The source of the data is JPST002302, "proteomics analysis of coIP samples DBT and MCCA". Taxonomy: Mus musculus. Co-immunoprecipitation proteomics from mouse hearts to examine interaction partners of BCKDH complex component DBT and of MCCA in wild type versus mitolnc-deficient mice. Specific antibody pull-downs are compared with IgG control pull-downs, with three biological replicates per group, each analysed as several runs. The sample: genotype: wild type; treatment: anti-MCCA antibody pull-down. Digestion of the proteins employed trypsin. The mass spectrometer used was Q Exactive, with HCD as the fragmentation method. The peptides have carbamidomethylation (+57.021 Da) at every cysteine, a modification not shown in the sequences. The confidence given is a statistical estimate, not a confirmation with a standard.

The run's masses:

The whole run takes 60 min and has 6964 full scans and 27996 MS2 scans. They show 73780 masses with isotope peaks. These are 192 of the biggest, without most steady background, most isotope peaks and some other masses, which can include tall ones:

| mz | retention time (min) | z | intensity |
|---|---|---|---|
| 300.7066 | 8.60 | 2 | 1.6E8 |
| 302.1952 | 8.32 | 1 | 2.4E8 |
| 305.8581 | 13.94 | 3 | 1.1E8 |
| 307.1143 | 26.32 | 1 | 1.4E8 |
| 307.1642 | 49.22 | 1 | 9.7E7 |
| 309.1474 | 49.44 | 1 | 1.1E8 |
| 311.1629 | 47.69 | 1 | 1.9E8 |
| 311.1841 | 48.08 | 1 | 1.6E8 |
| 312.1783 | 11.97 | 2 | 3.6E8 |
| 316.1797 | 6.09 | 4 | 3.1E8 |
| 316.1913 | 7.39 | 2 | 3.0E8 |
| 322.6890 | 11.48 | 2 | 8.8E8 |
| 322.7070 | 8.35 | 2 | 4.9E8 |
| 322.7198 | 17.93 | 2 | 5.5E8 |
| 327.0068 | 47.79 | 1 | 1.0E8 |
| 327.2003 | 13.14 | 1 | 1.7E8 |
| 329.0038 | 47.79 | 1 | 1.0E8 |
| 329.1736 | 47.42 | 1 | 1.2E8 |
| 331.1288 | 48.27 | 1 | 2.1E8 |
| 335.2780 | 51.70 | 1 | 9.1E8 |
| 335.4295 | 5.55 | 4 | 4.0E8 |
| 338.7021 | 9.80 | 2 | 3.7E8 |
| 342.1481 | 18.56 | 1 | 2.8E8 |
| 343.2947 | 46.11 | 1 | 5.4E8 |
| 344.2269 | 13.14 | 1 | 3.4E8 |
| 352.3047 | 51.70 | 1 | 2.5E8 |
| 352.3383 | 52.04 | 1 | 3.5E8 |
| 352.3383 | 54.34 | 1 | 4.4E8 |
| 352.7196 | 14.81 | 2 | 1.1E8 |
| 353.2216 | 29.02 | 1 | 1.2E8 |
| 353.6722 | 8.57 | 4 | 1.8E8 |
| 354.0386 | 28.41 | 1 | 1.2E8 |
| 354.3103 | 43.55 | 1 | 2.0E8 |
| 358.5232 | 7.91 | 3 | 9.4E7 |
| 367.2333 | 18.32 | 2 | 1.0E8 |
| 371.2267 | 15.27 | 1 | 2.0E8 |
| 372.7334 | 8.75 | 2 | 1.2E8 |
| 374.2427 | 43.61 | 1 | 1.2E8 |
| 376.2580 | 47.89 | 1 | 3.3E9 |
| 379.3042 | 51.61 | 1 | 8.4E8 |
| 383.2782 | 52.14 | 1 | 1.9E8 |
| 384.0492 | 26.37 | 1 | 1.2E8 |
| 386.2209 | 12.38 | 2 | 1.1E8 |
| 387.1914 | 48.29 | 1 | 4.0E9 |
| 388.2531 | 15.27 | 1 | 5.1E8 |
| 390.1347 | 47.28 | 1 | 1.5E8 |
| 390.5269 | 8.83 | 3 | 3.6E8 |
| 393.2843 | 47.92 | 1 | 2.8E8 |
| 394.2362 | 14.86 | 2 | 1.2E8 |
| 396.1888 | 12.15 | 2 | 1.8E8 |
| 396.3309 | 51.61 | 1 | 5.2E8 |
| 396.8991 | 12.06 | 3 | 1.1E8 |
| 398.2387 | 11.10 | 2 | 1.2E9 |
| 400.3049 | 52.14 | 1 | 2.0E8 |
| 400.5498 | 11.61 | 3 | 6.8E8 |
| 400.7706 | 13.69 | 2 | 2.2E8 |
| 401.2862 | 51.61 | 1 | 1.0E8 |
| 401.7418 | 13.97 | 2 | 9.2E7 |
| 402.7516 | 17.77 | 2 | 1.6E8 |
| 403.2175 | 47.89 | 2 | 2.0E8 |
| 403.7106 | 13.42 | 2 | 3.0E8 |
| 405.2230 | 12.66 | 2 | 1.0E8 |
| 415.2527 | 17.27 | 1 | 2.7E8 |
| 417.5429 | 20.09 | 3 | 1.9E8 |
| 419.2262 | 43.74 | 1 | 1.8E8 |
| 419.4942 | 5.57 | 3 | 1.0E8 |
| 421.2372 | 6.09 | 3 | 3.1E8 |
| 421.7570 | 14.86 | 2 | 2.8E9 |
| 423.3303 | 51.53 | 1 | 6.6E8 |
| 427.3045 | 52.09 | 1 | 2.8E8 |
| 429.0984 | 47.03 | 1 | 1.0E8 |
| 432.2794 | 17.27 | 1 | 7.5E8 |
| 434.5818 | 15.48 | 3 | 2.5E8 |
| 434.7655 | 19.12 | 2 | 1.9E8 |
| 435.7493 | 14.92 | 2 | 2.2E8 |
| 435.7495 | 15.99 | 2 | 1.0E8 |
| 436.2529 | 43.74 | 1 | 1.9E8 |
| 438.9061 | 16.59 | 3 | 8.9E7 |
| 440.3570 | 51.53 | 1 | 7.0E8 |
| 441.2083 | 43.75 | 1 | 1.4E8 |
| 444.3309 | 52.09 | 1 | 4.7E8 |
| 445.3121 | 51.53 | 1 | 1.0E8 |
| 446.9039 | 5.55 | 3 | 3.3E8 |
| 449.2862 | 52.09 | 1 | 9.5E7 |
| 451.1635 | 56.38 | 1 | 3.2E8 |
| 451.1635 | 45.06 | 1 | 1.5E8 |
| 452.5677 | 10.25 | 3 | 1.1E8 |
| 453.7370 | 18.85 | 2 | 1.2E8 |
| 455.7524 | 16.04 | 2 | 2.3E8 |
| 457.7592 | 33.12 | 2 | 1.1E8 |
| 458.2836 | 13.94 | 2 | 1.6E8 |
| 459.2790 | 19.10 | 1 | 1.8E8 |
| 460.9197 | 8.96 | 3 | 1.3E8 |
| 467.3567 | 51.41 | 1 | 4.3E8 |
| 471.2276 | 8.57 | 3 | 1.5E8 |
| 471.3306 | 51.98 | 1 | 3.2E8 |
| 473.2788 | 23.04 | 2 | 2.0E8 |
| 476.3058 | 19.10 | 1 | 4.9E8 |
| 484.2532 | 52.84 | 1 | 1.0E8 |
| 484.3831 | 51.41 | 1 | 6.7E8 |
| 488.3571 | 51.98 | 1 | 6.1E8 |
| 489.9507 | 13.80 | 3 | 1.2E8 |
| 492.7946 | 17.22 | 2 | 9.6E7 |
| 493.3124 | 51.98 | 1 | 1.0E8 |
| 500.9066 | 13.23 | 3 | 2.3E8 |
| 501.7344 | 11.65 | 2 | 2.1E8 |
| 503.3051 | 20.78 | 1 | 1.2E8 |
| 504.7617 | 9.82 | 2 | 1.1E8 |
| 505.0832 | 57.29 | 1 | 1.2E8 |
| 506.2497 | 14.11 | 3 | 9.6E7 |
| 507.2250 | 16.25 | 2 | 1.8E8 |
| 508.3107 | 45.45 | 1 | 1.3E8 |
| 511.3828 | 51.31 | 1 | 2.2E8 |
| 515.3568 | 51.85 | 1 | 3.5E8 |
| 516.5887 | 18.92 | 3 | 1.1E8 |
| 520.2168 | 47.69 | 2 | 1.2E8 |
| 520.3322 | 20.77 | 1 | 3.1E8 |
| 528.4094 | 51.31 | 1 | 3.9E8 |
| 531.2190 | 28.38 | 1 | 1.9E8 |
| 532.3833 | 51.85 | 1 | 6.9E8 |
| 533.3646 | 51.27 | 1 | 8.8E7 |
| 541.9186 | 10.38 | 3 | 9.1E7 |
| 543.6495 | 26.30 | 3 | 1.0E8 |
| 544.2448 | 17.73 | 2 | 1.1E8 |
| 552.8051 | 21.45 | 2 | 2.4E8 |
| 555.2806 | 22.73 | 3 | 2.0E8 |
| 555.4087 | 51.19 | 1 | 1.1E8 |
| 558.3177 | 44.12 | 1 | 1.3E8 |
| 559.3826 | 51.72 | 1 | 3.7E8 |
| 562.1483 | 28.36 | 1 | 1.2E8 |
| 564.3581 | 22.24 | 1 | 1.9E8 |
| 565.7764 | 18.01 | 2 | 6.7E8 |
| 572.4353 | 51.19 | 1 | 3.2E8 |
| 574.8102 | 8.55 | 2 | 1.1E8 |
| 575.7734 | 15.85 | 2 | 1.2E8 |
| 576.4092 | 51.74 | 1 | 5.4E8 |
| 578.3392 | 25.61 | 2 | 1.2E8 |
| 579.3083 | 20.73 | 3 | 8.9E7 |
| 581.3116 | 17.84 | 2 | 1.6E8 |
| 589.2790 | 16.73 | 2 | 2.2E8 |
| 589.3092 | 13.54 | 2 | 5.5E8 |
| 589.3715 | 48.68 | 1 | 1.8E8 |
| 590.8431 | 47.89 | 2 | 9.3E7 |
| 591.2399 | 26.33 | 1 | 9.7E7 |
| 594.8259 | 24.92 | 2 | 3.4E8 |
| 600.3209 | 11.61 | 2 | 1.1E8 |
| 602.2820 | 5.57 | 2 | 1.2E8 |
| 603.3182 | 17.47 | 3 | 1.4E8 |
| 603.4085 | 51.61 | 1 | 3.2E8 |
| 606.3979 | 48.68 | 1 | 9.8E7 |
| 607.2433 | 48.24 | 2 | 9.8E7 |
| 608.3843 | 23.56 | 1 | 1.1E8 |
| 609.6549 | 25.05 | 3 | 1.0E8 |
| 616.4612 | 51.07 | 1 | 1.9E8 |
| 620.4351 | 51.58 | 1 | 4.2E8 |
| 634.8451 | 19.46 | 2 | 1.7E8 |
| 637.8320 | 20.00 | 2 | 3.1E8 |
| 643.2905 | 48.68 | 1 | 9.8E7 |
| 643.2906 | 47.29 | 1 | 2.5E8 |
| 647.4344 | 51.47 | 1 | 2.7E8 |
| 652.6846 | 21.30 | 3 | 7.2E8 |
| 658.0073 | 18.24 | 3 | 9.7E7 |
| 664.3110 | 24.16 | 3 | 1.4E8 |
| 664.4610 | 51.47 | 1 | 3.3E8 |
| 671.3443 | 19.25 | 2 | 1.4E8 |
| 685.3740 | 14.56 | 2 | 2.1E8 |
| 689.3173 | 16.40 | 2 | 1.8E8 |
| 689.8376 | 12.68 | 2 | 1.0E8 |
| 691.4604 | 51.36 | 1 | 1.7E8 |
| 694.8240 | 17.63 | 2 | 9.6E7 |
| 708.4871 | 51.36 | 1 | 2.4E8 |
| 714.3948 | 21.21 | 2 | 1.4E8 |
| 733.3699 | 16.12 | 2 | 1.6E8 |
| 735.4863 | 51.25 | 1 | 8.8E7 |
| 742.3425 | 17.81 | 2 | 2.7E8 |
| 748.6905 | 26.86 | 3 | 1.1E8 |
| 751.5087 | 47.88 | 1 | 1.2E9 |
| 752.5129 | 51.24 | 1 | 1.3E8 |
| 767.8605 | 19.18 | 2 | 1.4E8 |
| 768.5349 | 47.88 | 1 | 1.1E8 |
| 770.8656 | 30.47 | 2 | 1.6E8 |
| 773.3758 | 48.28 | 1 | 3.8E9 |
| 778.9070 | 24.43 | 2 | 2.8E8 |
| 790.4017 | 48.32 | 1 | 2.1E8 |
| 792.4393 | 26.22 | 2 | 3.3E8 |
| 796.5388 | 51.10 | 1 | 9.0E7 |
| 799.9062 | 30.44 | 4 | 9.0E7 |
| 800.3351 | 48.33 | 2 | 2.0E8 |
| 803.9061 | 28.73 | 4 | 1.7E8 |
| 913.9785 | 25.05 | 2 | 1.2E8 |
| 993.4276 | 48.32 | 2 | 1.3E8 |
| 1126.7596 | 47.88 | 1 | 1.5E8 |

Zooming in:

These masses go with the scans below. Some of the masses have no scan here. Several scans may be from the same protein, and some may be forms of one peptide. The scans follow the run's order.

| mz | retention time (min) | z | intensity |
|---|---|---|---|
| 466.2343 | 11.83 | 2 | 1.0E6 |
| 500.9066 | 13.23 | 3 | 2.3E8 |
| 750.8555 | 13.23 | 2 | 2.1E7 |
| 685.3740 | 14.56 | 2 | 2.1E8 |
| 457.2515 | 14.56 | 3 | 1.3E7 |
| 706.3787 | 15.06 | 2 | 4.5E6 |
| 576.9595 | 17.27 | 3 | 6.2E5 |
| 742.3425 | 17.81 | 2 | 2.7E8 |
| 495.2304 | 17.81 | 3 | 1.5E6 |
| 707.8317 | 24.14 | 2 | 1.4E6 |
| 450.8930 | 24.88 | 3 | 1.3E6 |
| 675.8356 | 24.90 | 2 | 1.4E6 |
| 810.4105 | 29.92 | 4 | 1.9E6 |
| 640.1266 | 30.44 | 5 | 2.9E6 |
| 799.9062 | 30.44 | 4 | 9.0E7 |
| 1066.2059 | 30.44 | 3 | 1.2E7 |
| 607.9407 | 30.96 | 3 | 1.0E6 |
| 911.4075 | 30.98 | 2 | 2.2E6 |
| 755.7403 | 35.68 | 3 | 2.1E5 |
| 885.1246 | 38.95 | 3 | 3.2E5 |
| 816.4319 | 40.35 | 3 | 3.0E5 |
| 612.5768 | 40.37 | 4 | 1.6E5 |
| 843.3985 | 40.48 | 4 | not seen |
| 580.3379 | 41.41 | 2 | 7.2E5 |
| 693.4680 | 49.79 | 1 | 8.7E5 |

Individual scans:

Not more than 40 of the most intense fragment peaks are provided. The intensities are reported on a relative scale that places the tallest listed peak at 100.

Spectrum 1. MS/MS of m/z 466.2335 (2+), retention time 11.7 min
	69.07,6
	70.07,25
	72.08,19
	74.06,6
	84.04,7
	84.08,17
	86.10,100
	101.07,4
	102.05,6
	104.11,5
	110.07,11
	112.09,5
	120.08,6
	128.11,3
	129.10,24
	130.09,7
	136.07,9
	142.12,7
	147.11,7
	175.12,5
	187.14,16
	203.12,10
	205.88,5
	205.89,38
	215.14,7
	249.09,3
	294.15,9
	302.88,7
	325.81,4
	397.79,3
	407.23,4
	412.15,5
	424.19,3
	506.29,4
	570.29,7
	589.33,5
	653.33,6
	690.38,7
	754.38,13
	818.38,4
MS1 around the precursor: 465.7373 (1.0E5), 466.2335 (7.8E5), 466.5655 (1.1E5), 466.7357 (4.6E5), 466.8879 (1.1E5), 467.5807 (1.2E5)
Sequence: ITM[Oxidation]YLM[Oxidation]K (very strong)
Peak annotations: immonium T = 74.06, immonium K-17 = 84.08, immonium L/I = 86.10, y1-18 = 129.10, y1-17 = 130.09, immonium Y = 136.07, y1 = 147.11, a2 = 187.14, b2 = 215.14, y2 = 294.15, y3 = 407.23, int(TM[Oxidation]Y) = 412.15, int(M[Oxidation]YL) = 424.19, y4-64 = 506.29, y4 = 570.29, y5-64 = 653.33, y6-64 = 754.38, y6 = 818.38

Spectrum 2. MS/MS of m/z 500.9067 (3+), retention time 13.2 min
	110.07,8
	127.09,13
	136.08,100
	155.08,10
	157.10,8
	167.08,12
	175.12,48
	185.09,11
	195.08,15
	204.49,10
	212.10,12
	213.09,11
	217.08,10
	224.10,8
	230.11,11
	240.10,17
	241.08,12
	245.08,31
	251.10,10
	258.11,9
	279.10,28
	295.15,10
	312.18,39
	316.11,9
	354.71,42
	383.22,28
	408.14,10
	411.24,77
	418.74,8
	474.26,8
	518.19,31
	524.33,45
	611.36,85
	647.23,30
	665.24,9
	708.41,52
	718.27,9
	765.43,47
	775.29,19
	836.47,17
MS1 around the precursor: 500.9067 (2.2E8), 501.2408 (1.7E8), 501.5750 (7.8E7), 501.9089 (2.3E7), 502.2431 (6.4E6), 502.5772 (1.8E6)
Sequence: QEYDEAGPSIVHR (very strong)
Peak annotations: immonium H = 110.07, int(GP-28) = 127.09, immonium Y = 136.08, int(GP) = 155.08, int(PS-28) = 157.10, int(PS-18) = 167.08, y1 = 175.12, int(PS) = 185.09, int(DE-28) = 217.08, a2 = 230.11, b2-18 = 240.10, b2-17 = 241.08, int(DE) = 245.08, int(YD-28) = 251.10, b2 = 258.11, int(YD) = 279.10, y2-17 = 295.15, y2 = 312.18, int(DEA) = 316.11, y6^2 = 354.71, y7^2 = 383.22, int(EYD) = 408.14, y3 = 411.24, y8^2 = 418.74, y9-18^2 = 474.26, b4-18 = 518.19, y4 = 524.33, y5 = 611.36, b5-18 = 647.23, b5 = 665.24, y6 = 708.41, b6-18 = 718.27, y7 = 765.43, b7-18 = 775.29, y8 = 836.47

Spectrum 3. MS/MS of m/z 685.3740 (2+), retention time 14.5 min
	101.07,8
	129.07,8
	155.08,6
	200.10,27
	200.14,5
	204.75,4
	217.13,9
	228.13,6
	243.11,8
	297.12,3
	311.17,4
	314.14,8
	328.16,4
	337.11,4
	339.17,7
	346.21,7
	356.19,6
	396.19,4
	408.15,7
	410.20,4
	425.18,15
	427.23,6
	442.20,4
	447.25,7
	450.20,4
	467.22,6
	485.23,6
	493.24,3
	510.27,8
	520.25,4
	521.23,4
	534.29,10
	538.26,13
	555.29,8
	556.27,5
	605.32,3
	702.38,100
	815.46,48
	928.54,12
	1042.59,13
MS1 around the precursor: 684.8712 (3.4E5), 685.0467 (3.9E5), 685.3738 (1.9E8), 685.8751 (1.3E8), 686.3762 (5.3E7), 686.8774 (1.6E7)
Sequence: GAAQNIIPASTGAAK (very strong)
Peak annotations: a2 = 101.07, b2 = 129.07, b3 = 200.10, y2-18 = 200.14, int(NI) = 228.13, int(QN) = 243.11, int(AQN) = 314.14, b4 = 328.16, y4 = 346.21, int(QNI) = 356.19, b5-17 = 425.18, int(AQNI) = 427.23, b5 = 442.20, y5 = 447.25, int(PASTGA) = 485.23, y6 = 534.29, b6-17 = 538.26, b6 = 555.29, y7 = 605.32, y8 = 702.38, y9 = 815.46, y10 = 928.54, y11 = 1042.59

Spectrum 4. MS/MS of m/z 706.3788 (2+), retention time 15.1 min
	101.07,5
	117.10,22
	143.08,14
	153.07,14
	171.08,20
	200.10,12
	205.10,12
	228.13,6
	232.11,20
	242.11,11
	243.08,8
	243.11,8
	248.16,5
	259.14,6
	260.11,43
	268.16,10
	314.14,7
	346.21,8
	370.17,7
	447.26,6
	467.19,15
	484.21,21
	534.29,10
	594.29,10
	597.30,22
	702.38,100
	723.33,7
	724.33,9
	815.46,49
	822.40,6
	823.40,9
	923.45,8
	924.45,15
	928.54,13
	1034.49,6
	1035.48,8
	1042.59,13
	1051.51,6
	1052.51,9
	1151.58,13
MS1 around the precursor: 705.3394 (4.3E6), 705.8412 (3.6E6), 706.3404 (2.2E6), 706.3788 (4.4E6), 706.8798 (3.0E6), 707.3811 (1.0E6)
Relative to scan 3, this peptide measures about 42.01 Da heavier. The peaks in common include scan 3's y4, y5, y6, y8, y9, y10 and y11. Moved by the same mass: scan 3's b2 to 171.08, b3 to 242.11, b4 to 370.17, b5 to 484.21, b6 to 597.30.
Sequence: [Acetyl]-GAAQNIIPASTGAAK (moderate)
Peak annotations: immonium Q = 101.07, a2 = 143.08, b2-18 = 153.07, b2 = 171.08, int(AQ) = 200.10, int(NI) = 228.13, b3 = 242.11, int(QN) = 243.11, int(AQN) = 314.14, y4 = 346.21, b4 = 370.17, y5 = 447.26, b5-17 = 467.19, b5 = 484.21, y6 = 534.29, b6 = 597.30, y8 = 702.38, y9 = 815.46, y10 = 928.54, y11 = 1042.59

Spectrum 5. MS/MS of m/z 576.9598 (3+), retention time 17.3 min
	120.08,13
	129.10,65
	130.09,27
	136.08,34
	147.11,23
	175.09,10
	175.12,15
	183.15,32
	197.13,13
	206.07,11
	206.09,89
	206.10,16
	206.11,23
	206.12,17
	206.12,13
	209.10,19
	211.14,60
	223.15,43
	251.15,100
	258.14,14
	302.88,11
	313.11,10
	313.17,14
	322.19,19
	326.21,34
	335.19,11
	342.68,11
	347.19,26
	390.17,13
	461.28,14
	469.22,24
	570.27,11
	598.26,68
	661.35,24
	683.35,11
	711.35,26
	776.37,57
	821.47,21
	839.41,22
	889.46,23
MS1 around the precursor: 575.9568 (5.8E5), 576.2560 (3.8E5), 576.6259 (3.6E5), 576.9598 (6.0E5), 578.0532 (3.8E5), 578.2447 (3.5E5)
Sequence: AHIM[Oxidation]EIQLN[Deamidated]GGTVAEK isolated at M+1 (strong)
Peak annotations: y1-18 = 129.10, y1-17 = 130.09, y1 = 147.11, b2 = 209.10, y2-18 = 258.14, b3 = 322.19, y3 = 347.19, int(IM[Oxidation]E) = 390.17, b4 = 469.22, a5 = 570.27, b5 = 598.26, y7 = 661.35, a6 = 683.35, b6 = 711.35, y8 = 776.37, b7 = 839.41, y9 = 889.46

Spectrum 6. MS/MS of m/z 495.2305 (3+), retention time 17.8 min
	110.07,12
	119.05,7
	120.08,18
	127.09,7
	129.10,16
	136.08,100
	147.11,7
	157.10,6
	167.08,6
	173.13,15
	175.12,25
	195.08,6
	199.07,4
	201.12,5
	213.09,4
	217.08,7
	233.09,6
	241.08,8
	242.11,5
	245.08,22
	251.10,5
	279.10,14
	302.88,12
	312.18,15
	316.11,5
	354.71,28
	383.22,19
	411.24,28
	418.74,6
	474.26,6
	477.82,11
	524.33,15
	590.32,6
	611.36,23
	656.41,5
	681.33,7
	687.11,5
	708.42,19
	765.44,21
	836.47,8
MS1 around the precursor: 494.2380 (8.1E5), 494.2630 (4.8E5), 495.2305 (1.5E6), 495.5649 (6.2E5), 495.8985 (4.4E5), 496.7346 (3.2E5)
Against scan 2, the neutral mass is about 17.03 Da lighter. Shared peaks include scan 2's y4, y5, y6, y6^2, y7, y7^2, y8 and y8^2. Shifted by that mass: that scan's b2 to 241.08.
Sequence: [Gln->pyro-Glu]-QEYDEAGPSIVHR (very strong)
Peak annotations: immonium H = 110.07, immonium Y = 136.08, int(SI-28) = 173.13, y1 = 175.12, int(SI) = 201.12, a2 = 213.09, int(DE-28) = 217.08, b2 = 241.08, int(GPS) = 242.11, int(DE) = 245.08, int(YD-28) = 251.10, int(YD) = 279.10, y2 = 312.18, int(DEA) = 316.11, y6^2 = 354.71, y7^2 = 383.22, y3 = 411.24, y8^2 = 418.74, y9-18^2 = 474.26, y4 = 524.33, y5 = 611.36, y6 = 708.42, y7 = 765.44, y8 = 836.47

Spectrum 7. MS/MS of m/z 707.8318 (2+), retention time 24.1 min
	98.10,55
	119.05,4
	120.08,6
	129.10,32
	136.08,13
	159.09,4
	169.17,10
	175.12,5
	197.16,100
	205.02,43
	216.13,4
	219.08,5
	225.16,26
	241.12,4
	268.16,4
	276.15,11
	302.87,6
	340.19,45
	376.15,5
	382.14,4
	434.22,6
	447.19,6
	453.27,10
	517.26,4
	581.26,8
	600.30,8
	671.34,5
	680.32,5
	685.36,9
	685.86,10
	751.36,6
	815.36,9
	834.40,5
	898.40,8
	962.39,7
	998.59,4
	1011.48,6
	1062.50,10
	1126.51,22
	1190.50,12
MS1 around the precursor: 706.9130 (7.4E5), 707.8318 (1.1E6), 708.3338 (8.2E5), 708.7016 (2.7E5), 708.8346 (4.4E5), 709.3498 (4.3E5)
Sequence: [Acetyl]-VVDLMAYM[Oxidation]ASKE (weak)
Peak annotations: immonium Y = 136.08, y2 = 276.15, y4 = 434.22, y5-64 = 517.26, y5 = 581.26, b5 = 600.30, b6 = 671.34, y6-64 = 680.32, y7-64 = 751.36, y7 = 815.36, b7 = 834.40

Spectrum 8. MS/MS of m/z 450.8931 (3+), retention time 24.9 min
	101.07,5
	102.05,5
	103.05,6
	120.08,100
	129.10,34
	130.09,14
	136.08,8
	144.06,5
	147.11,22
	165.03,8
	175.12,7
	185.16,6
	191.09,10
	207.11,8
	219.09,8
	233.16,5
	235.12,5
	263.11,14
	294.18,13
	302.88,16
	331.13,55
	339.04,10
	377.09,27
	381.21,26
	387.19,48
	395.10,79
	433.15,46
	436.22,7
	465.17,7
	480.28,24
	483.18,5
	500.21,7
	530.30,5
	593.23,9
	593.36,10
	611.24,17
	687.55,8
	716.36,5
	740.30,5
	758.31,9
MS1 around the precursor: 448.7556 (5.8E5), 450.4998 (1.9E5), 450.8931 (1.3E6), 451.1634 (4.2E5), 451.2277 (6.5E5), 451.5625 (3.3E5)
Sequence: [Acetyl]-THSDQFLVSFK (strong)
Peak annotations: immonium Q = 101.07, immonium F = 120.08, y1-18 = 129.10, y1-17 = 130.09, b1 = 144.06, y1 = 147.11, b2-18 = 263.11, y2 = 294.18, y3 = 381.21, b4-18 = 465.17, y4 = 480.28, b4 = 483.18, b5-18 = 593.23, y5 = 593.36, b5 = 611.24, b6-18 = 740.30, b6 = 758.31

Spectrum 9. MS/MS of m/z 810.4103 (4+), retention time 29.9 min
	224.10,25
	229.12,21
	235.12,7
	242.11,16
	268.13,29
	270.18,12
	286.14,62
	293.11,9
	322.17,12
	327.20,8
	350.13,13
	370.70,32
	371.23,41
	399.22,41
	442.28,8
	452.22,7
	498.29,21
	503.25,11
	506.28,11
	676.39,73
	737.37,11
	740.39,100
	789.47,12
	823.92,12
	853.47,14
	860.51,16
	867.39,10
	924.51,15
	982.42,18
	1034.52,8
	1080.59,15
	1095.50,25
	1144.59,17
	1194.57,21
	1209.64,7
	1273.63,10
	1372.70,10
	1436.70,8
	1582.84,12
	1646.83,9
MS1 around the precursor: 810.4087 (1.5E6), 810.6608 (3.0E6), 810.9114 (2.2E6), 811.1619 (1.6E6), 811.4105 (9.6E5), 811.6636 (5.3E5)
Sequence: [Delta:H(2)C(2)]-TTGIVLDSGDGVTHNVPIYEGYALPHAIM[Oxidation]R (weak)
Peak annotations: b2 = 229.12, int(PH) = 235.12, b3-18 = 268.13, int(GIV) = 270.18, b3 = 286.14, int(YE) = 293.11, y5^2 = 322.17, int(YEG) = 350.13, y6^2 = 370.70, a4 = 371.23, b4 = 399.22, y4-64 = 442.28, int(VTHN) = 452.22, b5 = 498.29, int(PIYE) = 503.25, y4 = 506.28, y6-64 = 676.39, y6 = 740.39, y7-64 = 789.47, y14^2 = 823.92, y7 = 853.47, y8-64 = 860.51, y8 = 924.51, y10-64 = 1080.59, y10 = 1144.59, y11-64 = 1209.64, y11 = 1273.63, y12-64 = 1372.70, y12 = 1436.70, y14-64 = 1582.84, y14 = 1646.83

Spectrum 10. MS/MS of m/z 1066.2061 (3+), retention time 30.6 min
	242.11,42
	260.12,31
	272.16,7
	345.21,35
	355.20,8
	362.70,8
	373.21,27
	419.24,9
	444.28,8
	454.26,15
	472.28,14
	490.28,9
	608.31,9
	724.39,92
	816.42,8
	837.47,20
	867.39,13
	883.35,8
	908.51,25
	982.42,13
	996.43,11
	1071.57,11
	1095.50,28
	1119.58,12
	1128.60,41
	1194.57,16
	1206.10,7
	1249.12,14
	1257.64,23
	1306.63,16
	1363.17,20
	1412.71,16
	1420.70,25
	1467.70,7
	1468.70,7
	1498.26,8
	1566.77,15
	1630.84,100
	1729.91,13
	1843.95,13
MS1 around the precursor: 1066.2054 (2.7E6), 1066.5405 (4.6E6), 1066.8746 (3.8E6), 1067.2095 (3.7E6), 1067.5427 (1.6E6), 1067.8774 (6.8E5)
Sequence: TTGIVLDSGDGVTHNVPIYEGYALPHAIMR (very strong)
Peak annotations: b3-18 = 242.11, b3 = 260.12, int(TGI) = 272.16, a4 = 345.21, b4-18 = 355.20, y6^2 = 362.70, b4 = 373.21, y3 = 419.24, a5 = 444.28, b5-18 = 454.26, b5 = 472.28, y4 = 490.28, y6 = 724.39, y7 = 837.47, y8 = 908.51, y9 = 1071.57, y20^2 = 1119.58, y10 = 1128.60, y23^2 = 1249.12, y11 = 1257.64, y24^2 = 1306.63, y25^2 = 1363.17, y26^2 = 1412.71, y12 = 1420.70, b15 = 1467.70, b15 isotope = 1468.70, b16 = 1566.77, y14 = 1630.84, y15 = 1729.91, y16 = 1843.95

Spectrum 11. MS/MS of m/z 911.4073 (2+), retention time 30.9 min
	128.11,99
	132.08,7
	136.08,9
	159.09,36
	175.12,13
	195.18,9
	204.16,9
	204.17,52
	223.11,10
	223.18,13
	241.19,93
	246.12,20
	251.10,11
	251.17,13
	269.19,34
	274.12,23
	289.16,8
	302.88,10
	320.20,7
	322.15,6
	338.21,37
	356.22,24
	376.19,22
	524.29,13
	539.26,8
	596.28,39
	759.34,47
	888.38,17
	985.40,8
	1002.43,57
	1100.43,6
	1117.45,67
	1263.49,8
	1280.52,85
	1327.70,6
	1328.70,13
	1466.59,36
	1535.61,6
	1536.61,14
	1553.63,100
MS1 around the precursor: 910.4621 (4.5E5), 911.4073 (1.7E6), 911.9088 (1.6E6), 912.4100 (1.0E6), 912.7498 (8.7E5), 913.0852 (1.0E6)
Sequence: [Acetyl]-LISWYDNEYGYSNR (strong)
Peak annotations: a1 = 128.11, immonium Y = 136.08, immonium W = 159.09, y1 = 175.12, int(YS-28) = 223.11, a2 = 241.19, int(SW-28) = 246.12, int(YS) = 251.10, b2-18 = 251.17, b2 = 269.19, int(SW) = 274.12, y2 = 289.16, b3-18 = 338.21, b3 = 356.22, y3 = 376.19, b4-18 = 524.29, y4 = 539.26, y5 = 596.28, y6 = 759.34, y7 = 888.38, y8-17 = 985.40, y8 = 1002.43, y9-17 = 1100.43, y9 = 1117.45, y10-17 = 1263.49, y10 = 1280.52, y11 = 1466.59, y12-18 = 1535.61, y12-17 = 1536.61, y12 = 1553.63

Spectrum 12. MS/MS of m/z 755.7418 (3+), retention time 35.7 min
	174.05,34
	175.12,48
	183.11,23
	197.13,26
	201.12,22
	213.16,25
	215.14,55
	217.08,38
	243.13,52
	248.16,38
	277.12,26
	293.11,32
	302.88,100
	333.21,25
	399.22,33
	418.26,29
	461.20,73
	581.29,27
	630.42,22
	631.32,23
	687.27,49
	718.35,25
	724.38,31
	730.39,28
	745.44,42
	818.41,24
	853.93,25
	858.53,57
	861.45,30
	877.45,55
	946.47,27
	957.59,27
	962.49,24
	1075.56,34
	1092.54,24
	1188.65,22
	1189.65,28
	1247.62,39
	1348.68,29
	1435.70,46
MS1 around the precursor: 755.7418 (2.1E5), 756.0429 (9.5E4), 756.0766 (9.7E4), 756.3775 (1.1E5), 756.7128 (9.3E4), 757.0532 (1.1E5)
Sequence: [Gln->pyro-Glu]-QVPVHSVFSQSEVIDVIAVTK (very strong)
Peak annotations: a2 = 183.11, y4-17^2 = 201.12, y2 = 248.16, int(DVIA) = 399.22, y4 = 418.26, b11-18^2 = 581.29, y6 = 630.42, b6 = 631.32, b7 = 730.39, y7 = 745.44, b15^2 = 818.41, y8 = 858.53, b8 = 877.45, b9-18 = 946.47, y9 = 957.59, b10 = 1092.54

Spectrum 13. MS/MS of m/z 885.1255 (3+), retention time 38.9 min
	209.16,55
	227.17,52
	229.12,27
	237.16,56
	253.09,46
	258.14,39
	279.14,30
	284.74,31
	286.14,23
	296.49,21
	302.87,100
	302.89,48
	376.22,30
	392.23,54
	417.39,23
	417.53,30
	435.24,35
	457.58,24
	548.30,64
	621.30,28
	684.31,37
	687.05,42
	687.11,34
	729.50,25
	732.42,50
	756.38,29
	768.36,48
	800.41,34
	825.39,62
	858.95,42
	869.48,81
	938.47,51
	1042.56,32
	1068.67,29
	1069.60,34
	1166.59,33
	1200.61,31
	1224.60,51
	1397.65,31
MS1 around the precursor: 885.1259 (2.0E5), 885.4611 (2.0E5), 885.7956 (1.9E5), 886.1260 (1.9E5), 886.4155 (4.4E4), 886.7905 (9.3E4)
Sequence: [Acetyl]-VIHDNFGIVEGLM[Oxidation]TTVHAITATQK (weak)
Peak annotations: a2 = 227.17, int(VE) = 229.12, b2-18 = 237.16, int(HD) = 253.09, y2-17 = 258.14, int(VEG) = 286.14, y3 = 376.22, b3 = 392.23, y8^2 = 435.24, y5 = 548.30, b5 = 621.30, y7 = 732.42, b6 = 768.36, y15-17^2 = 800.41, b7 = 825.39, y8 = 869.48, b8 = 938.47, y10 = 1069.60, b10 = 1166.59

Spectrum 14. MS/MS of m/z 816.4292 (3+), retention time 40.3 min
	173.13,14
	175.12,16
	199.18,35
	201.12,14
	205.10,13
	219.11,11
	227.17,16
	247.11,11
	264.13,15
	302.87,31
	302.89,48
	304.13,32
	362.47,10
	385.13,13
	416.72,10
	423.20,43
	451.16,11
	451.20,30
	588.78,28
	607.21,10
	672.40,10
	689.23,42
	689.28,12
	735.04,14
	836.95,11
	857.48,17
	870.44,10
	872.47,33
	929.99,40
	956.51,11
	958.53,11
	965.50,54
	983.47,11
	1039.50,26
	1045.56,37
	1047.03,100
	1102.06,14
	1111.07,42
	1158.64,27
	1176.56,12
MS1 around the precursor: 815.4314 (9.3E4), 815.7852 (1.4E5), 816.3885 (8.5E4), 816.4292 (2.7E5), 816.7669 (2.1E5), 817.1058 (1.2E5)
Sequence: LLQYADALEHLLSTGQGVVLER with a sodium ion in place of a proton (+21.982 Da) (unlocalised) (strong)
Peak annotations: int(LS-28) = 173.13, y1 = 175.12, a2 = 199.18, int(LS) = 201.12, b2 = 227.17, b10^2 = 588.78, y6 = 672.40, y15^2 = 836.95, y8 = 857.48, y16^2 = 872.47, y17^2 = 929.99, y18-18^2 = 956.51, y9 = 958.53, y18^2 = 965.50, b9 = 1039.50, y10 = 1045.56, y19^2 = 1047.03, y20-18^2 = 1102.06, y20^2 = 1111.07, y11 = 1158.64, b10 = 1176.56

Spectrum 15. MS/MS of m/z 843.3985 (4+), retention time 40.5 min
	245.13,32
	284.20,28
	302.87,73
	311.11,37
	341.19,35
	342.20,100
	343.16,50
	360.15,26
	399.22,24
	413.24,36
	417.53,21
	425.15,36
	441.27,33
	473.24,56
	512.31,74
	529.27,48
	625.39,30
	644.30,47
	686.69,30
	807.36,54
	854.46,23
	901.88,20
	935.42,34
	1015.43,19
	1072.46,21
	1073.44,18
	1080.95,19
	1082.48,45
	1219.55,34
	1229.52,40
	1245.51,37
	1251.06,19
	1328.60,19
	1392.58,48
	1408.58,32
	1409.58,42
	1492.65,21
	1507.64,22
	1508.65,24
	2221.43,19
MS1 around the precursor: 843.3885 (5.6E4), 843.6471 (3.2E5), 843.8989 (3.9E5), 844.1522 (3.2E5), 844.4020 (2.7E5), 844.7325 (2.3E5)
Sequence: VEIVAINDPFIDLNYM[Oxidation]VYM[Dioxidation]FQYDSTHGK (weak) / VEIVAINDP[Oxidation]FIDLNYMVYM[Dioxidation]FQYDSTHGK (very weak)
Peak annotations (top candidate): int(PF) = 245.13, int(IVA) = 284.20, int(YM[Oxidation]) = 311.11, y3 = 341.19, b3 = 342.20, int(IND) = 343.16, int(DPF) = 360.15, int(EIVA) = 413.24, int(NYM[Oxidation]) = 425.15, b4 = 441.27, int(DPFI) = 473.24, b5 = 512.31, y5 = 529.27, b6 = 625.39, y6 = 644.30, y7 = 807.36, b8 = 854.46, y8 = 935.42, y9 = 1082.48, y10 = 1245.51, y11 = 1408.58, y11 isotope = 1409.58, y12 = 1507.64, y12 isotope = 1508.65

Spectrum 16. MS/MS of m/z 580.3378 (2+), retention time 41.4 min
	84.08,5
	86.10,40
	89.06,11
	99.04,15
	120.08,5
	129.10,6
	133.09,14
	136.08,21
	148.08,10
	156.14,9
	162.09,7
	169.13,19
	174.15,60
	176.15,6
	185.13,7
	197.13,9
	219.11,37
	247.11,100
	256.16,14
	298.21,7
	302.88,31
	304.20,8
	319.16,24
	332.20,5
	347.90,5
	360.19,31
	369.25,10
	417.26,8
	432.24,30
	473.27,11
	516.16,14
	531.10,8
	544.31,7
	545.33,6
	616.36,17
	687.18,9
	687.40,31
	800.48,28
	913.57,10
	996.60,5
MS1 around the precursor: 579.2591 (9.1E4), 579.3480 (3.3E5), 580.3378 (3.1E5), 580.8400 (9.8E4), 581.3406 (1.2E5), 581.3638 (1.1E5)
Sequence: [Delta:H(2)C(2)]-YGLLAAILGDK (moderate)
Peak annotations: immonium K-17 = 84.08, immonium L/I = 86.10, y1-18 = 129.10, immonium Y = 136.08, a1 = 162.09, int(LA) = 185.13, a2 = 219.11, b2 = 247.11, int(LAA) = 256.16, int(LLA) = 298.21, y3 = 319.16, a3 = 332.20, b3 = 360.19, int(LLAA) = 369.25, y4 = 432.24, b4 = 473.27, b5 = 544.31, y5 = 545.33, y6 = 616.36, y7 = 687.40, y8 = 800.48, y9 = 913.57

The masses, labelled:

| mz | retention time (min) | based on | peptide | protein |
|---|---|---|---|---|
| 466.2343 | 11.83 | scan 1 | ITM[Oxidation]YLM[Oxidation]K | Sqor |
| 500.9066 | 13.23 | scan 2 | QEYDEAGPSIVHR | Acta1 (or a close relative) |
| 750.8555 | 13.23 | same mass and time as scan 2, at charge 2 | QEYDEAGPSIVHR | Acta1 (or a close relative) |
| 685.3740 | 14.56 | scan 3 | GAAQNIIPASTGAAK | Gapdh |
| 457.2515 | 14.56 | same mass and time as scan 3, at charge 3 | GAAQNIIPASTGAAK | Gapdh |
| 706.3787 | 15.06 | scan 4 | [Acetyl]-GAAQNIIPASTGAAK (uncertain) | Gapdh, if the peptide is right |
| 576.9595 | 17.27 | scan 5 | AHIM[Oxidation]EIQLN[Deamidated]GGTVAEK isolated at M+1 | Rpl3l |
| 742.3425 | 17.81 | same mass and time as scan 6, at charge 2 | [Gln->pyro-Glu]-QEYDEAGPSIVHR | Acta1 (or a close relative) |
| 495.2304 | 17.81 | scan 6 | [Gln->pyro-Glu]-QEYDEAGPSIVHR | Acta1 (or a close relative) |
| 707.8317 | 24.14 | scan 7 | [Acetyl]-VVDLMAYM[Oxidation]ASKE (only a guess) | Gapdh, if the peptide is right |
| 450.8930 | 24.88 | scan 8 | [Acetyl]-THSDQFLVSFK | Atp5f1c |
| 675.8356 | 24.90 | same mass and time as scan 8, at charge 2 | [Acetyl]-THSDQFLVSFK | Atp5f1c |
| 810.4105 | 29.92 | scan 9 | [Delta:H(2)C(2)]-TTGIVLDSGDGVTHNVPIYEGYALPHAIM[Oxidation]R (only a guess) | Acta1 (or a close relative), if the peptide is right |
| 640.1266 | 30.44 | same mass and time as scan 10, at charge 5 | TTGIVLDSGDGVTHNVPIYEGYALPHAIMR | Acta1 (or a close relative) |
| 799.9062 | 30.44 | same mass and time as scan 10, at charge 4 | TTGIVLDSGDGVTHNVPIYEGYALPHAIMR | Acta1 (or a close relative) |
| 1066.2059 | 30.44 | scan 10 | TTGIVLDSGDGVTHNVPIYEGYALPHAIMR | Acta1 (or a close relative) |
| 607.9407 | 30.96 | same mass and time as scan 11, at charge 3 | [Acetyl]-LISWYDNEYGYSNR | Gapdh |
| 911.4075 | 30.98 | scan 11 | [Acetyl]-LISWYDNEYGYSNR | Gapdh |
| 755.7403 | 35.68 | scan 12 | [Gln->pyro-Glu]-QVPVHSVFSQSEVIDVIAVTK | Rpl3l |
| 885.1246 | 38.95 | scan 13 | [Acetyl]-VIHDNFGIVEGLM[Oxidation]TTVHAITATQK (only a guess) | Gapdh, if the peptide is right |
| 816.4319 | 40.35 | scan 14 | LLQYADALEHLLSTGQGVVLER and a sodium ion in place of a proton (+21.982 Da), position not fixed by the fragments | Ndufa10 |
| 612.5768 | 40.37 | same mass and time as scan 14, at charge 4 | LLQYADALEHLLSTGQGVVLER with a sodium ion in place of a proton (+21.982 Da) (unlocalised) | Ndufa10 |
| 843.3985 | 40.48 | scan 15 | VEIVAINDPFIDLNYM[Oxidation]VYM[Dioxidation]FQYDSTHGK (site uncertain) | Gapdh |
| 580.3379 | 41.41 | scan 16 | [Delta:H(2)C(2)]-YGLLAAILGDK (uncertain) | Ndufa10, if the peptide is right |
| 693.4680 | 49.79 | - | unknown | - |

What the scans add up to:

- Scans 2, 6 and 10: 2 peptides of Actin, alpha skeletal muscle (Acta1, P68134). These scans cover residues 150-179 and 362-374 of its 377 residues. Each could also come from a close relative. Scan 9 may belong here too.
- Scans 3, 11 and 15: 3 peptides of Glyceraldehyde-3-phosphate dehydrogenase (Gapdh, P16858). These scans cover residues 26-53, 199-213 and 308-321 of its 333 residues. Scans 4, 7 and 13 may belong here too.
- Scans 5 and 12: 2 peptides of Large ribosomal subunit protein uL3-like (Rpl3l, E9PWZ3). These scans cover residues 178-193 and 204-224 of its 407 residues.